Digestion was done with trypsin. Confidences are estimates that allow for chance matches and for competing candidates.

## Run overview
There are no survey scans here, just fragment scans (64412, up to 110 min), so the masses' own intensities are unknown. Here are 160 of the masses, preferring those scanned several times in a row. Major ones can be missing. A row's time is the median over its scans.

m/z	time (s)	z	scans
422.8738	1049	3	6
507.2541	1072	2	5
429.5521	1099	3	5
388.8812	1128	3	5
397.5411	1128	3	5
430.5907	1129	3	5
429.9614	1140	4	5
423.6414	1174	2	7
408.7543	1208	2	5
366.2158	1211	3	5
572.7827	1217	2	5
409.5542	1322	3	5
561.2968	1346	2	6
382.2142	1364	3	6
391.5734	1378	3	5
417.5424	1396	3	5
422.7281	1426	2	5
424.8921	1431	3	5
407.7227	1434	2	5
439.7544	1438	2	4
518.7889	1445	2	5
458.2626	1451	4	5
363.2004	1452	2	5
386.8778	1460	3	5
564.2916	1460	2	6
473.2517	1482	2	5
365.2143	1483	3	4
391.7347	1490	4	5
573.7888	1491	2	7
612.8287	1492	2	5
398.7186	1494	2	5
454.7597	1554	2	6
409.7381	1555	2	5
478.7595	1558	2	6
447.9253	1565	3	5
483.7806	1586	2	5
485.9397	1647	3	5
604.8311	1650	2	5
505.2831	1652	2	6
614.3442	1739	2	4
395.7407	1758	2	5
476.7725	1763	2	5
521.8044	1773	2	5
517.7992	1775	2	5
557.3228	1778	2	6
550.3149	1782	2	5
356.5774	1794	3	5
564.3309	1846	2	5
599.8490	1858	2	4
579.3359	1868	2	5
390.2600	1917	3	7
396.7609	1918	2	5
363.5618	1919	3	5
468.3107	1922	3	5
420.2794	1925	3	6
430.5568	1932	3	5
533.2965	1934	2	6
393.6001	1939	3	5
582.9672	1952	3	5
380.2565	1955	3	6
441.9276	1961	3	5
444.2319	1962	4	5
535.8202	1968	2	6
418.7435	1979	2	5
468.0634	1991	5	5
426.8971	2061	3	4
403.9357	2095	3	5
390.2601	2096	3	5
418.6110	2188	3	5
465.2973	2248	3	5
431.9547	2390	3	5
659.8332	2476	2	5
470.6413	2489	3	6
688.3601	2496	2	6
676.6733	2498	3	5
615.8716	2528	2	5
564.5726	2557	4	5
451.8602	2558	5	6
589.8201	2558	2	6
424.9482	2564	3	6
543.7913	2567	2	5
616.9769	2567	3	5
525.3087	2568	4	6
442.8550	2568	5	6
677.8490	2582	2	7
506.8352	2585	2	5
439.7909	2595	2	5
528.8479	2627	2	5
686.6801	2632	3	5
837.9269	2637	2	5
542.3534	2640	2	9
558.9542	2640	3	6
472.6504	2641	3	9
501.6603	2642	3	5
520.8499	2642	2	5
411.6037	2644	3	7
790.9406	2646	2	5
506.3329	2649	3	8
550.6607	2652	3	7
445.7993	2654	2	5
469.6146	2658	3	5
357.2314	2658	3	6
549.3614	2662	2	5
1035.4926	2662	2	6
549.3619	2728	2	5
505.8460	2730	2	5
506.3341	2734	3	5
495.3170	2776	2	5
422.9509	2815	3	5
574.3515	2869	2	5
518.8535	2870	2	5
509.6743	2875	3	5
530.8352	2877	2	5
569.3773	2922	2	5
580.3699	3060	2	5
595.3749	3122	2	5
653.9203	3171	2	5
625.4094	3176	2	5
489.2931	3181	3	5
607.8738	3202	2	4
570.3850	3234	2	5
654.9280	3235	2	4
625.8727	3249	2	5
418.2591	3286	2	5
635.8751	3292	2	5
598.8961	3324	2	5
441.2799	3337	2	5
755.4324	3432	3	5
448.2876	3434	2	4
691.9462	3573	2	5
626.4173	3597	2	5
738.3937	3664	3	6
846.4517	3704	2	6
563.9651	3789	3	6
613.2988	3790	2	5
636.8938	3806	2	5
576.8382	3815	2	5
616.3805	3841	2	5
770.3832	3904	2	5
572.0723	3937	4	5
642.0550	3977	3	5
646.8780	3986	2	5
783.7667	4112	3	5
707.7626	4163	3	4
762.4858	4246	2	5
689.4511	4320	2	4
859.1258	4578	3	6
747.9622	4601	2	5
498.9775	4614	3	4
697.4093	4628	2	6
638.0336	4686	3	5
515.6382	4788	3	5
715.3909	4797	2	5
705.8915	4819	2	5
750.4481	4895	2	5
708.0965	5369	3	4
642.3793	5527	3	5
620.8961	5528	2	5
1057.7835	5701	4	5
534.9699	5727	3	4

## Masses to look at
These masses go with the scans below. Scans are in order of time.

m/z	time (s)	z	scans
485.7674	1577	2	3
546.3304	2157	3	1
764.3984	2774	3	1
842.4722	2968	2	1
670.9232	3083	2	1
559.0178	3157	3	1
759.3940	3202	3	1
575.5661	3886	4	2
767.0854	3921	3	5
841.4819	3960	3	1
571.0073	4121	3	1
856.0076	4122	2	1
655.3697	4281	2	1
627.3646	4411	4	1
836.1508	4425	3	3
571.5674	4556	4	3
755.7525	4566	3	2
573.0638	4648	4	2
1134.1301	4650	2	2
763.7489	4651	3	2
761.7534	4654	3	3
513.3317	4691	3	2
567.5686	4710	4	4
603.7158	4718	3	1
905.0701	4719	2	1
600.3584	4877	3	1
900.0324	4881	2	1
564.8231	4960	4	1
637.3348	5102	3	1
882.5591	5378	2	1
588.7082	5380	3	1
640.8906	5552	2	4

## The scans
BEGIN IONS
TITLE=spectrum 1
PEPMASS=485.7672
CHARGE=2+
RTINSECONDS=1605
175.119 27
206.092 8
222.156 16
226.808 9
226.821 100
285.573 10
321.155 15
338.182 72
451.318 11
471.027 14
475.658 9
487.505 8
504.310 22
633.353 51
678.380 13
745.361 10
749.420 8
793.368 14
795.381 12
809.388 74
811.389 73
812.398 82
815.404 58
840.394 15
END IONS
Best hit: no peptide assigned

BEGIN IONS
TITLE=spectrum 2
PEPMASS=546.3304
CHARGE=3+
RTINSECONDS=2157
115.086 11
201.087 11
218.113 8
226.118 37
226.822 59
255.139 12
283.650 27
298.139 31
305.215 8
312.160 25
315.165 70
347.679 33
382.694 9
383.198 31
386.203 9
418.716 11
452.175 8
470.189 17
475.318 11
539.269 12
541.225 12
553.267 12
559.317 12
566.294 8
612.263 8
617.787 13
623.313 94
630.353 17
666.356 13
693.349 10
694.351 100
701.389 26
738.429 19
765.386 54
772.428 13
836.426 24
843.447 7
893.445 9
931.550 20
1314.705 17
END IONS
Best hit: no confident match
Part of the spectrum fits: [+304.2071]-M[+15.9949]GGGAAAGTEEAPQA/3 at m/z 546.60, with y2 at 218.113, y3 at 315.165, y4 at 386.203, b3 at 566.294, b4 at 623.313, b5 at 694.351, b6 at 765.386, b7 at 836.426, b8 at 893.445

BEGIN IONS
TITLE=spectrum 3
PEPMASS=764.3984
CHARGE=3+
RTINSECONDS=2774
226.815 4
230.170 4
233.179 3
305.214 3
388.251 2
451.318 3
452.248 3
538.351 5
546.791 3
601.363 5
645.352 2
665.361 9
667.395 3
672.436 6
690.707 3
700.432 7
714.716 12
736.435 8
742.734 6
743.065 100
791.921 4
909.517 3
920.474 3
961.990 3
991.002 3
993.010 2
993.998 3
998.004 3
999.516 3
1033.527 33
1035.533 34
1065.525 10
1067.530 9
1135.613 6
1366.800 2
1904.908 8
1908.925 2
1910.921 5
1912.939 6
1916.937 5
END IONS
Best hit: [+304.2071]-M[+15.9949]QEQYRPEEIESK[+304.2071], probability 90%
Fragment assignments: precursor-CH4SO(3+) at 743.065, y7 at 1135.613, y2 at 538.351, y10(2+) at 791.921, y12(2+) at 920.474, y5 at 909.517, y3 at 667.395, y1 at 451.318, whole tag at 305.214, b1 at 452.248, b3-CH4SO at 645.352

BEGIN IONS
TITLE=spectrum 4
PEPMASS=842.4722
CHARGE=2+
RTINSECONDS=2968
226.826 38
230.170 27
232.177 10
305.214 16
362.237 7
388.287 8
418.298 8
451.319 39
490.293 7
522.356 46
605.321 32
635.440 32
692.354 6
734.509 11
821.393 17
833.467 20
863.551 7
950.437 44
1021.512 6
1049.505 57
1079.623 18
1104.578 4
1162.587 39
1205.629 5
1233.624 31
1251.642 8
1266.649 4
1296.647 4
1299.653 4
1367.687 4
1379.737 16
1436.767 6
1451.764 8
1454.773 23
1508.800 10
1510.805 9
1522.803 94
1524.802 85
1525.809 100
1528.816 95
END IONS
Best hit: [+304.2071]-GQDSEEVIAK[+304.2071], probability 99%
Fragment assignments: b7 at 1049.505, y2 at 522.356, b6 at 950.437, y1 at 451.319, b8 at 1162.587, b3 at 605.321, y3 at 635.440, b9 at 1233.624, precursor-H2O(2+) at 833.467, y7 at 1079.623, b5 at 821.393, whole tag at 305.214, y4 at 734.509, b2 at 490.293, b1 at 362.237, y5 at 863.551, b4 at 692.354, a7 at 1021.512, a9 at 1205.629

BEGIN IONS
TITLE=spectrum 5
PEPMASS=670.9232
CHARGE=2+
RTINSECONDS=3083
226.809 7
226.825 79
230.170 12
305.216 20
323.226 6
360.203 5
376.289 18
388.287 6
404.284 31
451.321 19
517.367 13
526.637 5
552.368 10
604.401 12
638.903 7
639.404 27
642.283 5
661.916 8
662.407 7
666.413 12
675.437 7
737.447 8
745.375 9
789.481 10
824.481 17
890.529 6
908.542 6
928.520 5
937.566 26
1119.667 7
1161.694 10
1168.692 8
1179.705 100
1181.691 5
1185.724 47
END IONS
Best hit: [+304.2071]-VLSANTK[+304.2071], probability 99%
Fragment assignments: b1 at 404.284, y6 at 937.566, whole tag at 305.216, y1 at 451.321, a1 at 376.289, y5 at 824.481, b2 at 517.367, b3 at 604.401, y3 at 666.413, b5 at 789.481, y2 at 552.368, y4 at 737.447, precursor-H2O(2+) at 661.916, b4 at 675.437, precursor-NH3(2+) at 662.407, b6 at 890.529

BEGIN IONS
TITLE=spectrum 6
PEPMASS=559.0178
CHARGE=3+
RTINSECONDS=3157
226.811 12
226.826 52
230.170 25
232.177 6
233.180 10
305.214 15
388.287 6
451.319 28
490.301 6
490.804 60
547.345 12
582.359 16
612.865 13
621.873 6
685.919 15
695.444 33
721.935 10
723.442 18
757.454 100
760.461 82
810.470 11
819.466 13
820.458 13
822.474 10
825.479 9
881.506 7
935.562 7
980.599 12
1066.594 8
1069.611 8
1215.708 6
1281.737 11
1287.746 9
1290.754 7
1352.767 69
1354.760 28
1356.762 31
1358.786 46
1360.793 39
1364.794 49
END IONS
Best hit: [+304.2071]-GK[+304.2071]ADLMK[+304.2071], probability 99%
Fragment assignments: b4(2+) at 490.804, y3 at 695.444, y1 at 451.319, y2 at 582.359, whole tag at 305.214, b6(2+) at 612.865, b5(2+) at 547.345, b4 at 980.599, y4 at 810.470, y5 at 881.506

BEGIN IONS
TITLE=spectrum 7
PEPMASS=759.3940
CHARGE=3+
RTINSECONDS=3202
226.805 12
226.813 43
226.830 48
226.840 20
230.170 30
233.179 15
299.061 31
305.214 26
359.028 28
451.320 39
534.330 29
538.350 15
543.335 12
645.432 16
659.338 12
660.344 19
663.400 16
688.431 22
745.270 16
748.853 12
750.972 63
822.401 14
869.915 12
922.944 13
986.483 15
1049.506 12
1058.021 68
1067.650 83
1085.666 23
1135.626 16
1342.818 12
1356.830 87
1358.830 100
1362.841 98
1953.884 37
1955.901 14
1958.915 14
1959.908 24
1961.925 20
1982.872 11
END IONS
Best hit: [+304.2071]-MQEQ[+0.9840]YRPEEIESK[+304.2071], probability 35%; or [+304.2071]-MQ[+0.9840]EQYRPEEIESK[+304.2071], probability 25%; or none of these, probability 40%
Fragment assignments for the first candidate: y1 at 451.320, whole tag at 305.214, y7 at 1135.626, y2 at 538.350, b4 at 822.401, b9(2+) at 748.853, b11(2+) at 869.915

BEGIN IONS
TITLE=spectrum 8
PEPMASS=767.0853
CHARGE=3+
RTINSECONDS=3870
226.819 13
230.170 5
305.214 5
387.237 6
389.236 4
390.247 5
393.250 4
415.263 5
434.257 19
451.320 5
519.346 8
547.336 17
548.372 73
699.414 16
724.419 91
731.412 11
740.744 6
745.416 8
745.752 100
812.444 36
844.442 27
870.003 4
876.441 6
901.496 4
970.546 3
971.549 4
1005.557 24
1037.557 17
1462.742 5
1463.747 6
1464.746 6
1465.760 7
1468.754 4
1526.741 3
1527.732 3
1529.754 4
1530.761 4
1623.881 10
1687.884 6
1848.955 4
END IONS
Best hit: [+304.2071]-EIPM[+15.9949]RPGQLFM[+15.9949]DPK[+304.2071], probability 90%
Fragment assignments: precursor-CH4SO(3+) at 745.752, y2 at 548.372, b1 at 434.257, b2 at 547.336, a2 at 519.346, b10(2+) at 745.416, b12-CH4SO at 1687.884, b12(2+) at 876.441, y1 at 451.320, whole tag at 305.214

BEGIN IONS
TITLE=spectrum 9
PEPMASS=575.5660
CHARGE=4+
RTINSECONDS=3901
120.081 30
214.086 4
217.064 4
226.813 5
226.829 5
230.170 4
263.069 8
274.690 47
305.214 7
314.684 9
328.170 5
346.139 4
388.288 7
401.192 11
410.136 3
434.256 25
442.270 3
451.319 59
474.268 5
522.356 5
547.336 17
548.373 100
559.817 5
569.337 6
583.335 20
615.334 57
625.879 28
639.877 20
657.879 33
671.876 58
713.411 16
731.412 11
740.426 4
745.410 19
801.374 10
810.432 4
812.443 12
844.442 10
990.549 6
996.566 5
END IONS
The same neutral mass as scan 8, in a different charge state. Shared peaks include that scan's b1, b2, b10(2+), y1 and y2.
Best hit: [+304.2071]-EIPM[+15.9949]RPGQLFM[+15.9949]DPK[+304.2071], probability 99%
Fragment assignments: y2 at 548.373, y1 at 451.319, b9(2+) at 671.876, b8(2+) at 615.334, y2(2+) at 274.690, immonium F at 120.081, b1 at 434.256, b10(2+) at 745.410, b2 at 547.336, internal M[+15.9949]D at 263.069, whole tag at 305.214, b5(2+) at 474.268, y4 at 810.432, internal FM[+15.9949]D at 410.136

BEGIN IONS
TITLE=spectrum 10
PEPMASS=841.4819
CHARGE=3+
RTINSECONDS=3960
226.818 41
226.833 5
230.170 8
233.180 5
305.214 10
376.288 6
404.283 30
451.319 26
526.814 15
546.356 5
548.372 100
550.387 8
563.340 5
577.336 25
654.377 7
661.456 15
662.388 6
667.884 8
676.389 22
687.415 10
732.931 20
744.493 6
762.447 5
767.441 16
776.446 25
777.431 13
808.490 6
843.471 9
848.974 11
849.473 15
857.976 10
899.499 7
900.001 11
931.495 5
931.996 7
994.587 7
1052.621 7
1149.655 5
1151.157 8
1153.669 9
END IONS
Best hit: [+304.2071]-K[+304.2071]GEETPTLSYM[+15.9949]LPK[+304.2071], probability 99%
Fragment assignments: y2 at 548.372, y1 at 451.319, b5(2+) at 577.336, b9(2+) at 776.446, b7(2+) at 676.389, b8(2+) at 732.931, b9-H2O(2+) at 767.441, y3 at 661.456, b10-H2O(2+) isotope at 849.473, b4(2+) at 526.814, b10-H2O(2+) at 848.974, whole tag at 305.214, b10(2+) at 857.976, b5 at 1153.669, b11(2+) isotope at 931.996, b4 at 1052.621, y6-CH4SO at 994.587, y4 at 808.490, y4-CH4SO at 744.493, b11(2+) at 931.495

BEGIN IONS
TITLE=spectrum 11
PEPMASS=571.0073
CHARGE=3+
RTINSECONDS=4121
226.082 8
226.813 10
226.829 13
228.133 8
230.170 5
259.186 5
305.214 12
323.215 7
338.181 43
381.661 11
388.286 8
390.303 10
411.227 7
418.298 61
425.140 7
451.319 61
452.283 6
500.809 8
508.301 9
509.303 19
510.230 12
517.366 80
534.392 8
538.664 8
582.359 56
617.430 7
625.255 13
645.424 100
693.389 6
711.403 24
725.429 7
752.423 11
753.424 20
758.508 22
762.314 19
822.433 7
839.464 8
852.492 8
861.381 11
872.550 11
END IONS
Best hit: [+304.2071]-LVQLNQEMK[+304.2071], probability 99%
Fragment assignments: b3 at 645.424, b2 at 517.366, y1 at 451.319, b1 at 418.298, y2 at 582.359, y3 at 711.403, b4 at 758.508, whole tag at 305.214, b5 at 872.550, a1 at 390.303, internal VQ at 228.133, y4 at 839.464, y4-H2O(2+) at 411.227, a3 at 617.430, y4-NH3 at 822.433, y3-H2O at 693.389
Probably co-isolated: [+304.2071]-FGPFVVHDGDYR/3 at m/z 571.63, with y2 at 338.181, b2 at 509.303, y4 at 510.230, y5 at 625.255, b4 at 753.424, y6 at 762.314, b5 at 852.492, y7 at 861.381

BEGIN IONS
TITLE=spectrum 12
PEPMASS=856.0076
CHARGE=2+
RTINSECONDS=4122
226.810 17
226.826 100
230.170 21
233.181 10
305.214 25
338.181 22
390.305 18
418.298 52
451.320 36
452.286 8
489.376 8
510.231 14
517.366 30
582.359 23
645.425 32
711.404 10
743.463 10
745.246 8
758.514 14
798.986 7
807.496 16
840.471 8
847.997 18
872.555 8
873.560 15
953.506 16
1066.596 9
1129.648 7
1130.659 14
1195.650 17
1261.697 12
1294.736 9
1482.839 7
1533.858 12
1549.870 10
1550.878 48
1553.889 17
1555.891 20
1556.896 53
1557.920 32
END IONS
Same neutral mass as scan 11, in a different charge state and at about the same time. Shared peaks include that scan's b1, b2, b3, b4, b5, y1, y2 and y3.
Best hit: [+304.2071]-LVQLNQEMK[+304.2071], probability 99%
Fragment assignments: b1 at 418.298, y1 at 451.320, b3 at 645.425, b2 at 517.366, whole tag at 305.214, y2 at 582.359, a1 at 390.305, y5 at 953.506, b4 at 758.514, y3 at 711.404, y6 at 1066.596, a2 at 489.376, b5 at 872.555, b7 at 1129.648

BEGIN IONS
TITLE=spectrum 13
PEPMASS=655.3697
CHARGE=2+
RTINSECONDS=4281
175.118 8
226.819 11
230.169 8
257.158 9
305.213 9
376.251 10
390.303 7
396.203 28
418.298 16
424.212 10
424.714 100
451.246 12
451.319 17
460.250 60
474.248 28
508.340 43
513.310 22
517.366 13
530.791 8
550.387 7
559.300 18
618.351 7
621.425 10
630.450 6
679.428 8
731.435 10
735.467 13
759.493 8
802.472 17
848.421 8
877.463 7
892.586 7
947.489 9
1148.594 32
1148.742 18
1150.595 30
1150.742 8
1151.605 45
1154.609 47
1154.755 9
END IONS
Best hit: [+304.2071]-QQGLAWFR, probability 90%
Fragment assignments: b5 at 802.472, b4 at 731.435, whole tag at 305.213, y1 at 175.118, b3 at 618.351, y7 at 877.463
Probably co-isolated: [+304.2071]-AHYDGVLGINIGK[+304.2071]/3 at m/z 655.72, with y1 at 451.319, y2 at 508.340, b2 at 513.310, y3 at 621.425, y4 at 735.467, b5 at 848.421, b6 at 947.489

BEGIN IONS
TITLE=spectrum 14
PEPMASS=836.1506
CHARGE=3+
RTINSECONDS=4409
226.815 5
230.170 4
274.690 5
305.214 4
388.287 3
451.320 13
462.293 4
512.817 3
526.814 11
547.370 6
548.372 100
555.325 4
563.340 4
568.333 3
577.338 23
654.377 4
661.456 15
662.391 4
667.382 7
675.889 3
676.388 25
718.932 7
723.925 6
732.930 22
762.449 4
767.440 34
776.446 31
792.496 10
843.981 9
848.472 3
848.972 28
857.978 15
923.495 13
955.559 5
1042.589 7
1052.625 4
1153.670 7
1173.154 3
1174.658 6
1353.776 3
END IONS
Against scan 10, the neutral mass is about 15.99 Da lighter. Recurring here: scan 10's b5(2+), b7(2+), b8(2+), b9(2+), b10(2+), y1, y2 and y3. Shifted by that mass, divided by the ion's charge: scan 10's b11(2+) to 923.495, y4 to 792.496.
Best hit: [+304.2071]-K[+304.2071]GEETPTLSYMLPK[+304.2071], probability 99%
Fragment assignments: y2 at 548.372, b9-H2O(2+) at 767.440, b9(2+) at 776.446, b10-H2O(2+) at 848.972, b7(2+) at 676.388, b5(2+) at 577.338, b8(2+) at 732.930, b10(2+) at 857.978, y3 at 661.456, y1 at 451.320, b11(2+) at 923.495, b4(2+) at 526.814, y4 at 792.496, b5 at 1153.670, b7-H2O(2+) at 667.382, y6 at 1042.589, b8-H2O(2+) at 723.925, y2(2+) at 274.690, y5 at 955.559, whole tag at 305.214, b4 at 1052.625, b3(2+) at 462.293, y9 at 1353.776, b5-H2O(2+) at 568.333

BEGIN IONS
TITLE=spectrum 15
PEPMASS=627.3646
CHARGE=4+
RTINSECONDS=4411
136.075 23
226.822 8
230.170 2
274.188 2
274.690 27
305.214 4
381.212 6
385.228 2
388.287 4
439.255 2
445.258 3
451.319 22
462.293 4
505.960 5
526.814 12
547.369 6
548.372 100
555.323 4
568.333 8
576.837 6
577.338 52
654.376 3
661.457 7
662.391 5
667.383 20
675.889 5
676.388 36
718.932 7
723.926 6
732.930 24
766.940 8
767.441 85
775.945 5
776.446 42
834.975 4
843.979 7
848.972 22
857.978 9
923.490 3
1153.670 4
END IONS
The same neutral mass as scan 14, in a different charge state and at about the same time. The peaks in common include that scan's b8(2+), b9(2+), b10(2+), b11(2+), y1, y2, y2(2+) and y3.
Best hit: [+304.2071]-K[+304.2071]GEETPTLSYMLPK[+304.2071], probability 99%
Fragment assignments: y2 at 548.372, b9-H2O(2+) at 767.441, b5(2+) at 577.338, b9(2+) at 776.446, b7(2+) at 676.388, y2(2+) at 274.690, b8(2+) at 732.930, immonium Y at 136.075, b10-H2O(2+) at 848.972, y1 at 451.319, b7-H2O(2+) at 667.383, b4(2+) at 526.814, b10(2+) at 857.978, b5-H2O(2+) at 568.333, y3 at 661.457, b8-H2O(2+) at 723.926, b5 at 1153.670, b3(2+) at 462.293, whole tag at 305.214, b11(2+) at 923.490

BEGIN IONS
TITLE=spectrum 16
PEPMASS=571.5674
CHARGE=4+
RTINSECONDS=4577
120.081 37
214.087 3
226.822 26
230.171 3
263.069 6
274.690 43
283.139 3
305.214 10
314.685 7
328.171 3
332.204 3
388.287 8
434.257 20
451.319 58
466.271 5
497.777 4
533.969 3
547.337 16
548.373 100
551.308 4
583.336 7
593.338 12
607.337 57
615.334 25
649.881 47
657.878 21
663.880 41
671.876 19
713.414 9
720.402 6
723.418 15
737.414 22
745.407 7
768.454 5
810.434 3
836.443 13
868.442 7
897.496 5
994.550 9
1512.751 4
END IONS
Against scan 8, the neutral mass is about 15.99 Da lighter. The peaks in common include that scan's b1, b2, y1 and y2. Moved by the same mass, divided by the ion's charge: that scan's b10(2+) to 737.414, b12(2+) to 868.442.
Best hit: [+304.2071]-EIPMRPGQLFM[+15.9949]DPK[+304.2071], probability 98%
Fragment assignments: y2 at 548.373, y1 at 451.319, b8(2+) at 607.337, y2(2+) at 274.690, b9(2+) at 663.880, immonium F at 120.081, b10(2+) at 737.414, b1 at 434.257, b2 at 547.337, whole tag at 305.214, b12(2+) at 868.442, internal M[+15.9949]D at 263.069, b5(2+) at 466.271, y4 at 810.434, y3(2+) at 332.204, internal PGQ at 283.139

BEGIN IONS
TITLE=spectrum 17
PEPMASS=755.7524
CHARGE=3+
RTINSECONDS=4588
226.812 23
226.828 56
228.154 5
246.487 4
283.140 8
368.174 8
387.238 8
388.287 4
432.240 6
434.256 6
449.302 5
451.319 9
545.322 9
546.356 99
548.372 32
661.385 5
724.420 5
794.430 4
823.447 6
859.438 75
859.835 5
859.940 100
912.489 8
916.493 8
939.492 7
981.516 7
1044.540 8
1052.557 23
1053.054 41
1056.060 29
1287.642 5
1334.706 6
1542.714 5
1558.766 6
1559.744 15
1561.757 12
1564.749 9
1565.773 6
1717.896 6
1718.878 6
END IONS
Relative to scan 16, the neutral mass is about 18.01 Da lighter. The peaks in common include that scan's b1, y1 and y2. Shifted by that mass, divided by the ion's charge: scan 16's b12(2+) to 859.438.
Best hit: [+304.2071]-EIPMRPGQLFM[+15.9949]D[-18.0106]PK[+304.2071], probability 85%; or none of these, probability 15%
Fragment assignments: b12(2+) isotope at 859.940, b12(2+) at 859.438, y2 at 548.372, y1 at 451.319, internal PGQ at 283.140, y13(2+) at 916.493, y5 at 939.492, y9 at 1334.706, b1 at 434.256

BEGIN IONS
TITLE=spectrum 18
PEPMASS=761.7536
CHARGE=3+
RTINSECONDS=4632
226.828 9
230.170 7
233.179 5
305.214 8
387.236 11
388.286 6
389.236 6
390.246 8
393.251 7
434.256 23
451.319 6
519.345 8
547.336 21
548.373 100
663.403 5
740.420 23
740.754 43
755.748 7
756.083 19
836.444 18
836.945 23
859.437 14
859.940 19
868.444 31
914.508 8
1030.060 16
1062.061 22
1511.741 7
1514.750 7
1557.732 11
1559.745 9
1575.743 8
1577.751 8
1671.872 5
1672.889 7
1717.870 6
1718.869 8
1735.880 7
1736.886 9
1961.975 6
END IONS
The same neutral mass as scan 16, in a different charge state. The peaks in common include scan 16's b1, b2, b12(2+), y1 and y2.
Best hit: [+304.2071]-EIPMRPGQLFM[+15.9949]DPK[+304.2071], probability 85%; or [+304.2071]-EIPM[+15.9949]RPGQLFMDPK[+304.2071], probability 5%
Fragment assignments for the first candidate: y2 at 548.373, precursor-CH4SO(3+) isotope at 740.754, b12(2+) at 868.444, b1 at 434.256, precursor-CH4SO(3+) at 740.420, b2 at 547.336, b12-H2O(2+) isotope at 859.940, precursor-NH3(3+) at 756.083, b12-H2O(2+) at 859.437, b12 isotope at 1736.886, a2 at 519.345, b5-NH3 at 914.508, b12-H2O isotope at 1718.869, whole tag at 305.214, b12-CH4SO isotope at 1672.889, b12 at 1735.880, precursor-H2O(3+) at 755.748, y1 at 451.319, b12-H2O at 1717.870, y3 at 663.403, b12-CH4SO at 1671.872

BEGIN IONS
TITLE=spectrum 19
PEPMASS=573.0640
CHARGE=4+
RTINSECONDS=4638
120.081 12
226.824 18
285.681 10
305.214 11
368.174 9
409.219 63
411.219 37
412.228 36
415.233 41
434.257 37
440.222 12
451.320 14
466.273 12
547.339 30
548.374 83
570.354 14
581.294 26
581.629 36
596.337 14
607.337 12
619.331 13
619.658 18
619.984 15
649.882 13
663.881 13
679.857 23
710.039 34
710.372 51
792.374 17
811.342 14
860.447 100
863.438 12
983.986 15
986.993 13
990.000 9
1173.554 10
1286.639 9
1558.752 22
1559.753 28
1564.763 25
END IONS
Best hit: unassigned

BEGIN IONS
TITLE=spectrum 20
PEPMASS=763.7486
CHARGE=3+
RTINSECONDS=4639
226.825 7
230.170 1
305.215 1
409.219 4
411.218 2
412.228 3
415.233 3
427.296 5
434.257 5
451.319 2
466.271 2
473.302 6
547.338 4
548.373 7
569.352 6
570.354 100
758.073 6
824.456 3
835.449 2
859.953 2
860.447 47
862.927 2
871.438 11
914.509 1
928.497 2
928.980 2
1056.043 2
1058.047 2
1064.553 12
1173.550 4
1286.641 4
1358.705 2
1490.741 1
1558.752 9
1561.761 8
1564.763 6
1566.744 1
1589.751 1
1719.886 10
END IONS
Best hit: [+304.2071]-EIPMRPGQLFMDPK[+304.2071] with a sodium ion in place of a proton (+21.982 Da); the site is not settled, probability 40%; or none of these, probability 60%
Fragment assignments: b12(2+) at 871.438, y2 at 548.373, precursor-NH3(3+) at 758.073, b1 at 434.257, b2 at 547.338, b12-NH3(2+) at 862.927, b5(2+) at 466.271, y13(2+) at 928.497, y1 at 451.319, y9 at 1358.705, b5-NH3 at 914.509, whole tag at 305.215

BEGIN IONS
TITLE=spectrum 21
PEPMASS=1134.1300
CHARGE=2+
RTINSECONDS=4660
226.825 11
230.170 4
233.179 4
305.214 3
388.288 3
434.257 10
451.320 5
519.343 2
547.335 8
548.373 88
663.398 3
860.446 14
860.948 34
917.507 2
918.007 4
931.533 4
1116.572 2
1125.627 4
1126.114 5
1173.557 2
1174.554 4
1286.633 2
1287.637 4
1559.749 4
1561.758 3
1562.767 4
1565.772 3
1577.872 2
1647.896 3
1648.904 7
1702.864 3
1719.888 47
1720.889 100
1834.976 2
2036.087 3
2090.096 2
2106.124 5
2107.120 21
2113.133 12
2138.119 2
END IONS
Against scan 18, this peptide measures about 15.99 Da lighter. The peaks in common include that scan's b1, b2, y1, y2 and y3. Shifted by that mass, divided by the ion's charge: scan 18's b12 to 1719.888, b12(2+) to 860.446.
Best hit: [+304.2071]-EIPMRPGQLFMDPK[+304.2071], probability 90%
Fragment assignments: y2 at 548.373, b12 at 1719.888, b12(2+) at 860.446, b1 at 434.257, b2 at 547.335, y1 at 451.320, b5 at 931.533, precursor-NH3(2+) at 1125.627, whole tag at 305.214, y3 at 663.398, b12-NH3 at 1702.864, a2 at 519.343, y13(2+) at 917.507

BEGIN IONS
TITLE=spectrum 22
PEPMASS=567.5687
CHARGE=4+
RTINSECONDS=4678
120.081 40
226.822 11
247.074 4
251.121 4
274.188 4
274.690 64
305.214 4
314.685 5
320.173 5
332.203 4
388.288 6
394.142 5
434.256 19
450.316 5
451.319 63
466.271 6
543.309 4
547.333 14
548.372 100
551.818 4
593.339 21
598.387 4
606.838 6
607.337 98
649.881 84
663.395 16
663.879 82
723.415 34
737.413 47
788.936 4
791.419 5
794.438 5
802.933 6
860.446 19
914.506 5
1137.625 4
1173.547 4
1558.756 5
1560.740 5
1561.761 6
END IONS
The same neutral mass as scan 21, in a different charge state and at about the same time. Shared peaks include scan 21's b1, b12(2+), y1, y2 and y3.
Best hit: [+304.2071]-EIPMRPGQLFMDPK[+304.2071], probability 99%
Fragment assignments: y2 at 548.372, b8(2+) at 607.337, b9(2+) at 663.879, y2(2+) at 274.690, y1 at 451.319, b10(2+) at 737.413, immonium F at 120.081, b12(2+) at 860.446, b1 at 434.256, y3 at 663.395, b5(2+) at 466.271, b11(2+) at 802.933, b5-NH3 at 914.506, y4 at 794.438, internal FMD at 394.142, whole tag at 305.214, y3(2+) at 332.203, internal MD at 247.074, b7(2+) at 543.309

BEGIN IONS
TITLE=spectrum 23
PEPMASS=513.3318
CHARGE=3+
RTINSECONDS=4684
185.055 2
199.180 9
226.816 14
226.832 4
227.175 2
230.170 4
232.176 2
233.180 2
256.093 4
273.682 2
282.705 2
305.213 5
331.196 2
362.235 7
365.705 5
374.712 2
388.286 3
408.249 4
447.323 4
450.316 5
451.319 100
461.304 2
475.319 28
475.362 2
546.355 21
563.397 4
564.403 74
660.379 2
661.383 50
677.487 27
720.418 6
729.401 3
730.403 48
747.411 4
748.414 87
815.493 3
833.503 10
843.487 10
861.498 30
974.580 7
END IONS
Best hit: [+304.2071]-GIAN[+0.9840]SILIK[+304.2071], probability 99%
Fragment assignments: y1 at 451.319, b5 at 748.414, y2 at 564.403, b4 at 661.383, b5-H2O at 730.403, b6 at 861.498, b2 at 475.319, y3 at 677.487, b3 at 546.355, a6 at 833.503, b6-H2O at 843.487, internal IL-CO at 199.180, b7 at 974.580, b1 at 362.235, a5 at 720.418, whole tag at 305.213, a2 at 447.323, internal IL at 227.175, y2(2+) at 282.705

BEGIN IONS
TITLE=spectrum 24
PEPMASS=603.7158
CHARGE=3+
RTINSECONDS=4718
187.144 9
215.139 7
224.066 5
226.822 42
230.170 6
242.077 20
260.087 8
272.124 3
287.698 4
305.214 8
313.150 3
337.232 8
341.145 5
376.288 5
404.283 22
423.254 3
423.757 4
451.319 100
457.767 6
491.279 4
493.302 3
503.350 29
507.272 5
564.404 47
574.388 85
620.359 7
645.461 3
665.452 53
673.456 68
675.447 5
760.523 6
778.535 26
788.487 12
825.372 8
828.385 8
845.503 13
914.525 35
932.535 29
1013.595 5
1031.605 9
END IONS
Best hit: [+304.2071]-VVAVN[+0.9840]GSVLTIK[+304.2071], probability 99%
Fragment assignments: y1 at 451.319, b3 at 574.388, b4 at 673.456, y3 at 665.452, y2 at 564.404, b7-H2O at 914.525, b2 at 503.350, b7 at 932.535, y4 at 778.535, b1 at 404.283, internal N[+0.9840]GS-H2O at 242.077, b6 at 845.503, b5 at 788.487, b8 at 1031.605, internal LT-CO at 187.144, internal N[+0.9840]GS at 260.087, whole tag at 305.214, internal LT at 215.139, y4-H2O at 760.523, a1 at 376.288, b8-H2O at 1013.595, a4 at 645.461, internal VN[+0.9840]G at 272.124

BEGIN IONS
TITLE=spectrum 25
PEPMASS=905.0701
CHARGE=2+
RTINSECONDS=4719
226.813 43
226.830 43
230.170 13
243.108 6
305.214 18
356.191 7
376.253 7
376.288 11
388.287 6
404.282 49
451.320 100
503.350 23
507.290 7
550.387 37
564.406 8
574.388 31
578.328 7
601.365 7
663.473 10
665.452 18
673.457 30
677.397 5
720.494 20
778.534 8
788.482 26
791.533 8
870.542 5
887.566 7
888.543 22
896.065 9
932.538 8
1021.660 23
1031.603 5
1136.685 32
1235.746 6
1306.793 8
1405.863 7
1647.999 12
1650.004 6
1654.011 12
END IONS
Same neutral mass as scan 24, at another charge and at about the same time. Shared peaks include that scan's b4, b5, b7, b8, y1, y2, y3 and y4.
Best hit: [+304.2071]-VVAVN[+0.9840]GSVLTIK[+304.2071], probability 99%
Fragment assignments: y1 at 451.320, b1 at 404.282, y8 at 1136.685, b3 at 574.388, b4 at 673.457, b5 at 788.482, b2 at 503.350, y7 at 1021.660, whole tag at 305.214, y3 at 665.452, a1 at 376.288, precursor-H2O(2+) at 896.065, y2 at 564.406, y10 at 1306.793, y4 at 778.534, b7 at 932.538, y11 at 1405.863, y9 at 1235.746, b8 at 1031.603

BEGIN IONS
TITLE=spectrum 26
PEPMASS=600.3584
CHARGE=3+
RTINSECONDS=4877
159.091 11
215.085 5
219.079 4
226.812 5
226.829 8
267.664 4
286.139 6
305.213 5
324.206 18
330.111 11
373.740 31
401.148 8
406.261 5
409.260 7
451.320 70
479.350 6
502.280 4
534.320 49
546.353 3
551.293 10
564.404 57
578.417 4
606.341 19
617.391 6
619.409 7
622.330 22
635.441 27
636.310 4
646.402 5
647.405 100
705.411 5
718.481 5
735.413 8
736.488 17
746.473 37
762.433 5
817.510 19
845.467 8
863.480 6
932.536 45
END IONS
Best hit: [+304.2071]-TQLVADMTALK[+304.2071], probability 99%
Fragment assignments: b3 at 647.405, y1 at 451.320, y2 at 564.404, b2 at 534.320, b6 at 932.536, b4 at 746.473, y3 at 635.441, b5 at 817.510, y4 at 736.488, a3 at 619.409, internal VAD at 286.139, b1 at 406.261, whole tag at 305.213, y4-H2O at 718.481

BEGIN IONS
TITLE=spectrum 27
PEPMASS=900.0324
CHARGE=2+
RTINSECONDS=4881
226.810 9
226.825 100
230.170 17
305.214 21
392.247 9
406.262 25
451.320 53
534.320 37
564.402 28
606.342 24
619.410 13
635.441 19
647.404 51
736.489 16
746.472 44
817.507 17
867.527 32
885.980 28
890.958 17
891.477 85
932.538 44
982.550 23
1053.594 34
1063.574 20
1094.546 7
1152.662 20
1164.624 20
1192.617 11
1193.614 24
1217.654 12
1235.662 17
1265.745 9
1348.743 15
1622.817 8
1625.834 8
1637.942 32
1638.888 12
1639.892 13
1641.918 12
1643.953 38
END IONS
The same neutral mass as scan 26, at another charge and at about the same time. Shared peaks include scan 26's b3, b4, b5, b6, y1, y2, y3 and y4.
Best hit: [+304.2071]-TQLVADMTALK[+304.2071], probability 99%
Fragment assignments: y1 at 451.320, b3 at 647.404, b4 at 746.472, b6 at 932.538, b2 at 534.320, y7 at 1053.594, y5 at 867.527, y2 at 564.402, b1 at 406.262, y6 at 982.550, whole tag at 305.214, b8 at 1164.624, y8 at 1152.662, b7 at 1063.574, y3 at 635.441, b5 at 817.507, b9 at 1235.662, y4 at 736.489, b10 at 1348.743, a3 at 619.410, b9-H2O at 1217.654, y9 at 1265.745

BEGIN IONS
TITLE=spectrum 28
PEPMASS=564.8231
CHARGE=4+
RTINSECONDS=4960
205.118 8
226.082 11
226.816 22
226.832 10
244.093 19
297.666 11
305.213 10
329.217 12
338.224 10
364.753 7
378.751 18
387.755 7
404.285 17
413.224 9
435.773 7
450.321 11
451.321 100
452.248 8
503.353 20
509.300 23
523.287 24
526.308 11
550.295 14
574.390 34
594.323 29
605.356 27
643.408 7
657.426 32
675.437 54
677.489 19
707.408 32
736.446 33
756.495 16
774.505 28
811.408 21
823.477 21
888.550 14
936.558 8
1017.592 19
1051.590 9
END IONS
Best hit: [+304.2071]-M[+15.9949]AALIQSGLDLSPIITHR, probability 99%
Fragment assignments: y6 at 736.446, b4 at 707.408, b3 at 594.323, b2 at 523.287, y7 at 823.477, b5-CH4SO at 756.495, y4 at 526.308, whole tag at 305.213, y3 at 413.224, y9 at 1051.590, b1 at 452.248, y8 at 936.558, b4-CH4SO at 643.408

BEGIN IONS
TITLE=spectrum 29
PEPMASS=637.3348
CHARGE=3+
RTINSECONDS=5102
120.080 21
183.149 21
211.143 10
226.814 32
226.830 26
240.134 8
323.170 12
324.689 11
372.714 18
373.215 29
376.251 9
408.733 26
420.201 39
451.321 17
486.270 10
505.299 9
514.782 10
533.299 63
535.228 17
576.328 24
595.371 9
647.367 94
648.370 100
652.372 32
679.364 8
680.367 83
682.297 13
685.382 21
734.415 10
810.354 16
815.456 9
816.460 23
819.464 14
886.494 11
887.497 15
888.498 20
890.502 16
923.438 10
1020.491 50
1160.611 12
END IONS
Best hit: [+304.2071]-GGNFPLPLQFN[+0.9840]NMR, probability 98%
Fragment assignments: b4 at 680.367, b3 at 533.299, y8 at 1020.491, y3 at 420.201, a4 at 652.372, immonium F at 120.080, y4 at 535.228, y6 at 810.354, b6 at 890.502, y5 at 682.297, internal PLQF at 486.270, y7 at 923.438, a3 at 505.299

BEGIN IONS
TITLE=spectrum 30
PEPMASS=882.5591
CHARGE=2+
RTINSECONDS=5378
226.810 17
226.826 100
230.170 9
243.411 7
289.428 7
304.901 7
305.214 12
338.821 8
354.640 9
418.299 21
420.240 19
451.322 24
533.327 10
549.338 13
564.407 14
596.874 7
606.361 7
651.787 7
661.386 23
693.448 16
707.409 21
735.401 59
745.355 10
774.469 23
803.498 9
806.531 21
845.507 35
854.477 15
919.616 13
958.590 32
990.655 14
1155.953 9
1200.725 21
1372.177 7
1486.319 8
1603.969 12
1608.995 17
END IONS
Best hit: [+304.2071]-DLQLAILELK[+304.2071], probability 99%
Fragment assignments: b5 at 845.507, b6 at 958.590, y1 at 451.322, b4 at 774.469, b3 at 661.386, y4 at 806.531, b8 at 1200.725, b1 at 420.240, y3 at 693.448, y2 at 564.407, y6 at 990.655, y5 at 919.616, whole tag at 305.214, b2 at 533.327

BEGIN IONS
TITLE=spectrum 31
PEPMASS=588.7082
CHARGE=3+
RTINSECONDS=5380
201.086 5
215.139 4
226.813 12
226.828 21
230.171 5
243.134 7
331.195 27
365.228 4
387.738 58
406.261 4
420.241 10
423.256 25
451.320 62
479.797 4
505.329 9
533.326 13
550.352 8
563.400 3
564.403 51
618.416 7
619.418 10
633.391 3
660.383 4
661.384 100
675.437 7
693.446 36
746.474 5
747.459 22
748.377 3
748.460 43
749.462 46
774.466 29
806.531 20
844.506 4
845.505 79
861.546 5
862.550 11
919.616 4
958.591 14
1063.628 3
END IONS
The same neutral mass as scan 30, at another charge and at about the same time. The peaks in common include that scan's b4, b5, b6, y1, y2, y3, y4 and y5.
Best hit: [+304.2071]-DLQLAILELK[+304.2071], probability 99%
Fragment assignments: b3 at 661.384, b5 at 845.505, y1 at 451.320, y2 at 564.403, y3 at 693.446, b4 at 774.466, y4 at 806.531, b6 at 958.591, b2 at 533.326, b1 at 420.241, a2 at 505.329, internal LE at 243.134, y3-H2O at 675.437, a4 at 746.474, internal LE-CO at 215.139, y5 at 919.616, a3 at 633.391

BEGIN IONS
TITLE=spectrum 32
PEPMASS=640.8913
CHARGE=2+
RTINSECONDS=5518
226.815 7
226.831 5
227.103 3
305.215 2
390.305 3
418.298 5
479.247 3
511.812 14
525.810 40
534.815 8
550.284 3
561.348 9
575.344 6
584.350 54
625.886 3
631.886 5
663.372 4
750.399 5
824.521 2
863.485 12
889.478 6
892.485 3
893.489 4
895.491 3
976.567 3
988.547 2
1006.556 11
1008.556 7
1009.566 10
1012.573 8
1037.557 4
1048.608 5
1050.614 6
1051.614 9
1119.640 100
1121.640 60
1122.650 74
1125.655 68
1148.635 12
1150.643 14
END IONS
Best hit: [+304.2071]-IISLAPEVL with a sodium ion in place of a proton (+21.982 Da) (unlocalised), probability 40%; or none of these, probability 60%
Fragment assignments: y8 at 863.485, b7 at 1050.614, b1 at 418.298, precursor-H2O(2+) at 631.886, y7 at 750.399, y6 at 663.372, y5 at 550.284, y4 at 479.247, a1 at 390.305, whole tag at 305.215

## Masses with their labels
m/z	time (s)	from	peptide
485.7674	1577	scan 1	unknown
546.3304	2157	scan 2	unknown
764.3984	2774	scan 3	[+304.2071]-M[+15.9949]QEQYRPEEIESK[+304.2071]
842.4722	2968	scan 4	[+304.2071]-GQDSEEVIAK[+304.2071]
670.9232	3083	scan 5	[+304.2071]-VLSANTK[+304.2071]
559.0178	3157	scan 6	[+304.2071]-GK[+304.2071]ADLMK[+304.2071]
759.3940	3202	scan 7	[+304.2071]-MQEQ[+0.9840]YRPEEIESK[+304.2071] (only a guess)
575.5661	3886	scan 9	[+304.2071]-EIPM[+15.9949]RPGQLFM[+15.9949]DPK[+304.2071]
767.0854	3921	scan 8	[+304.2071]-EIPM[+15.9949]RPGQLFM[+15.9949]DPK[+304.2071]
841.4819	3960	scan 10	[+304.2071]-K[+304.2071]GEETPTLSYM[+15.9949]LPK[+304.2071]
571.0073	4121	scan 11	[+304.2071]-LVQLNQEMK[+304.2071]
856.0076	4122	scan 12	[+304.2071]-LVQLNQEMK[+304.2071]
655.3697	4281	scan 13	[+304.2071]-QQGLAWFR
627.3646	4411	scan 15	[+304.2071]-K[+304.2071]GEETPTLSYMLPK[+304.2071]
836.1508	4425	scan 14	[+304.2071]-K[+304.2071]GEETPTLSYMLPK[+304.2071]
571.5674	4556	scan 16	[+304.2071]-EIPMRPGQLFM[+15.9949]DPK[+304.2071]
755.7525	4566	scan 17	[+304.2071]-EIPMRPGQLFM[+15.9949]D[-18.0106]PK[+304.2071]
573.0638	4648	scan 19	unknown
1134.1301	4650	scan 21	[+304.2071]-EIPMRPGQLFMDPK[+304.2071]
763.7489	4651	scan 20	[+304.2071]-EIPMRPGQLFMDPK[+304.2071] + a sodium ion in place of a proton (+21.982 Da) (site open) (only a guess)
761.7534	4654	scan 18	[+304.2071]-EIPMRPGQLFM[+15.9949]DPK[+304.2071] (site uncertain)
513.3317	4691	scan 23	[+304.2071]-GIAN[+0.9840]SILIK[+304.2071]
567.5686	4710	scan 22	[+304.2071]-EIPMRPGQLFMDPK[+304.2071]
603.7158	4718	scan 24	[+304.2071]-VVAVN[+0.9840]GSVLTIK[+304.2071]
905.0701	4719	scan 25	[+304.2071]-VVAVN[+0.9840]GSVLTIK[+304.2071]
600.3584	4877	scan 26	[+304.2071]-TQLVADMTALK[+304.2071]
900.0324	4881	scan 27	[+304.2071]-TQLVADMTALK[+304.2071]
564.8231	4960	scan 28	[+304.2071]-M[+15.9949]AALIQSGLDLSPIITHR
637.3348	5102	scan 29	[+304.2071]-GGNFPLPLQFN[+0.9840]NMR
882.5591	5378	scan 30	[+304.2071]-DLQLAILELK[+304.2071]
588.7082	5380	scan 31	[+304.2071]-DLQLAILELK[+304.2071]
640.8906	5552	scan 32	[+304.2071]-IISLAPEVL + a sodium ion in place of a proton (+21.982 Da) (site open) (only a guess)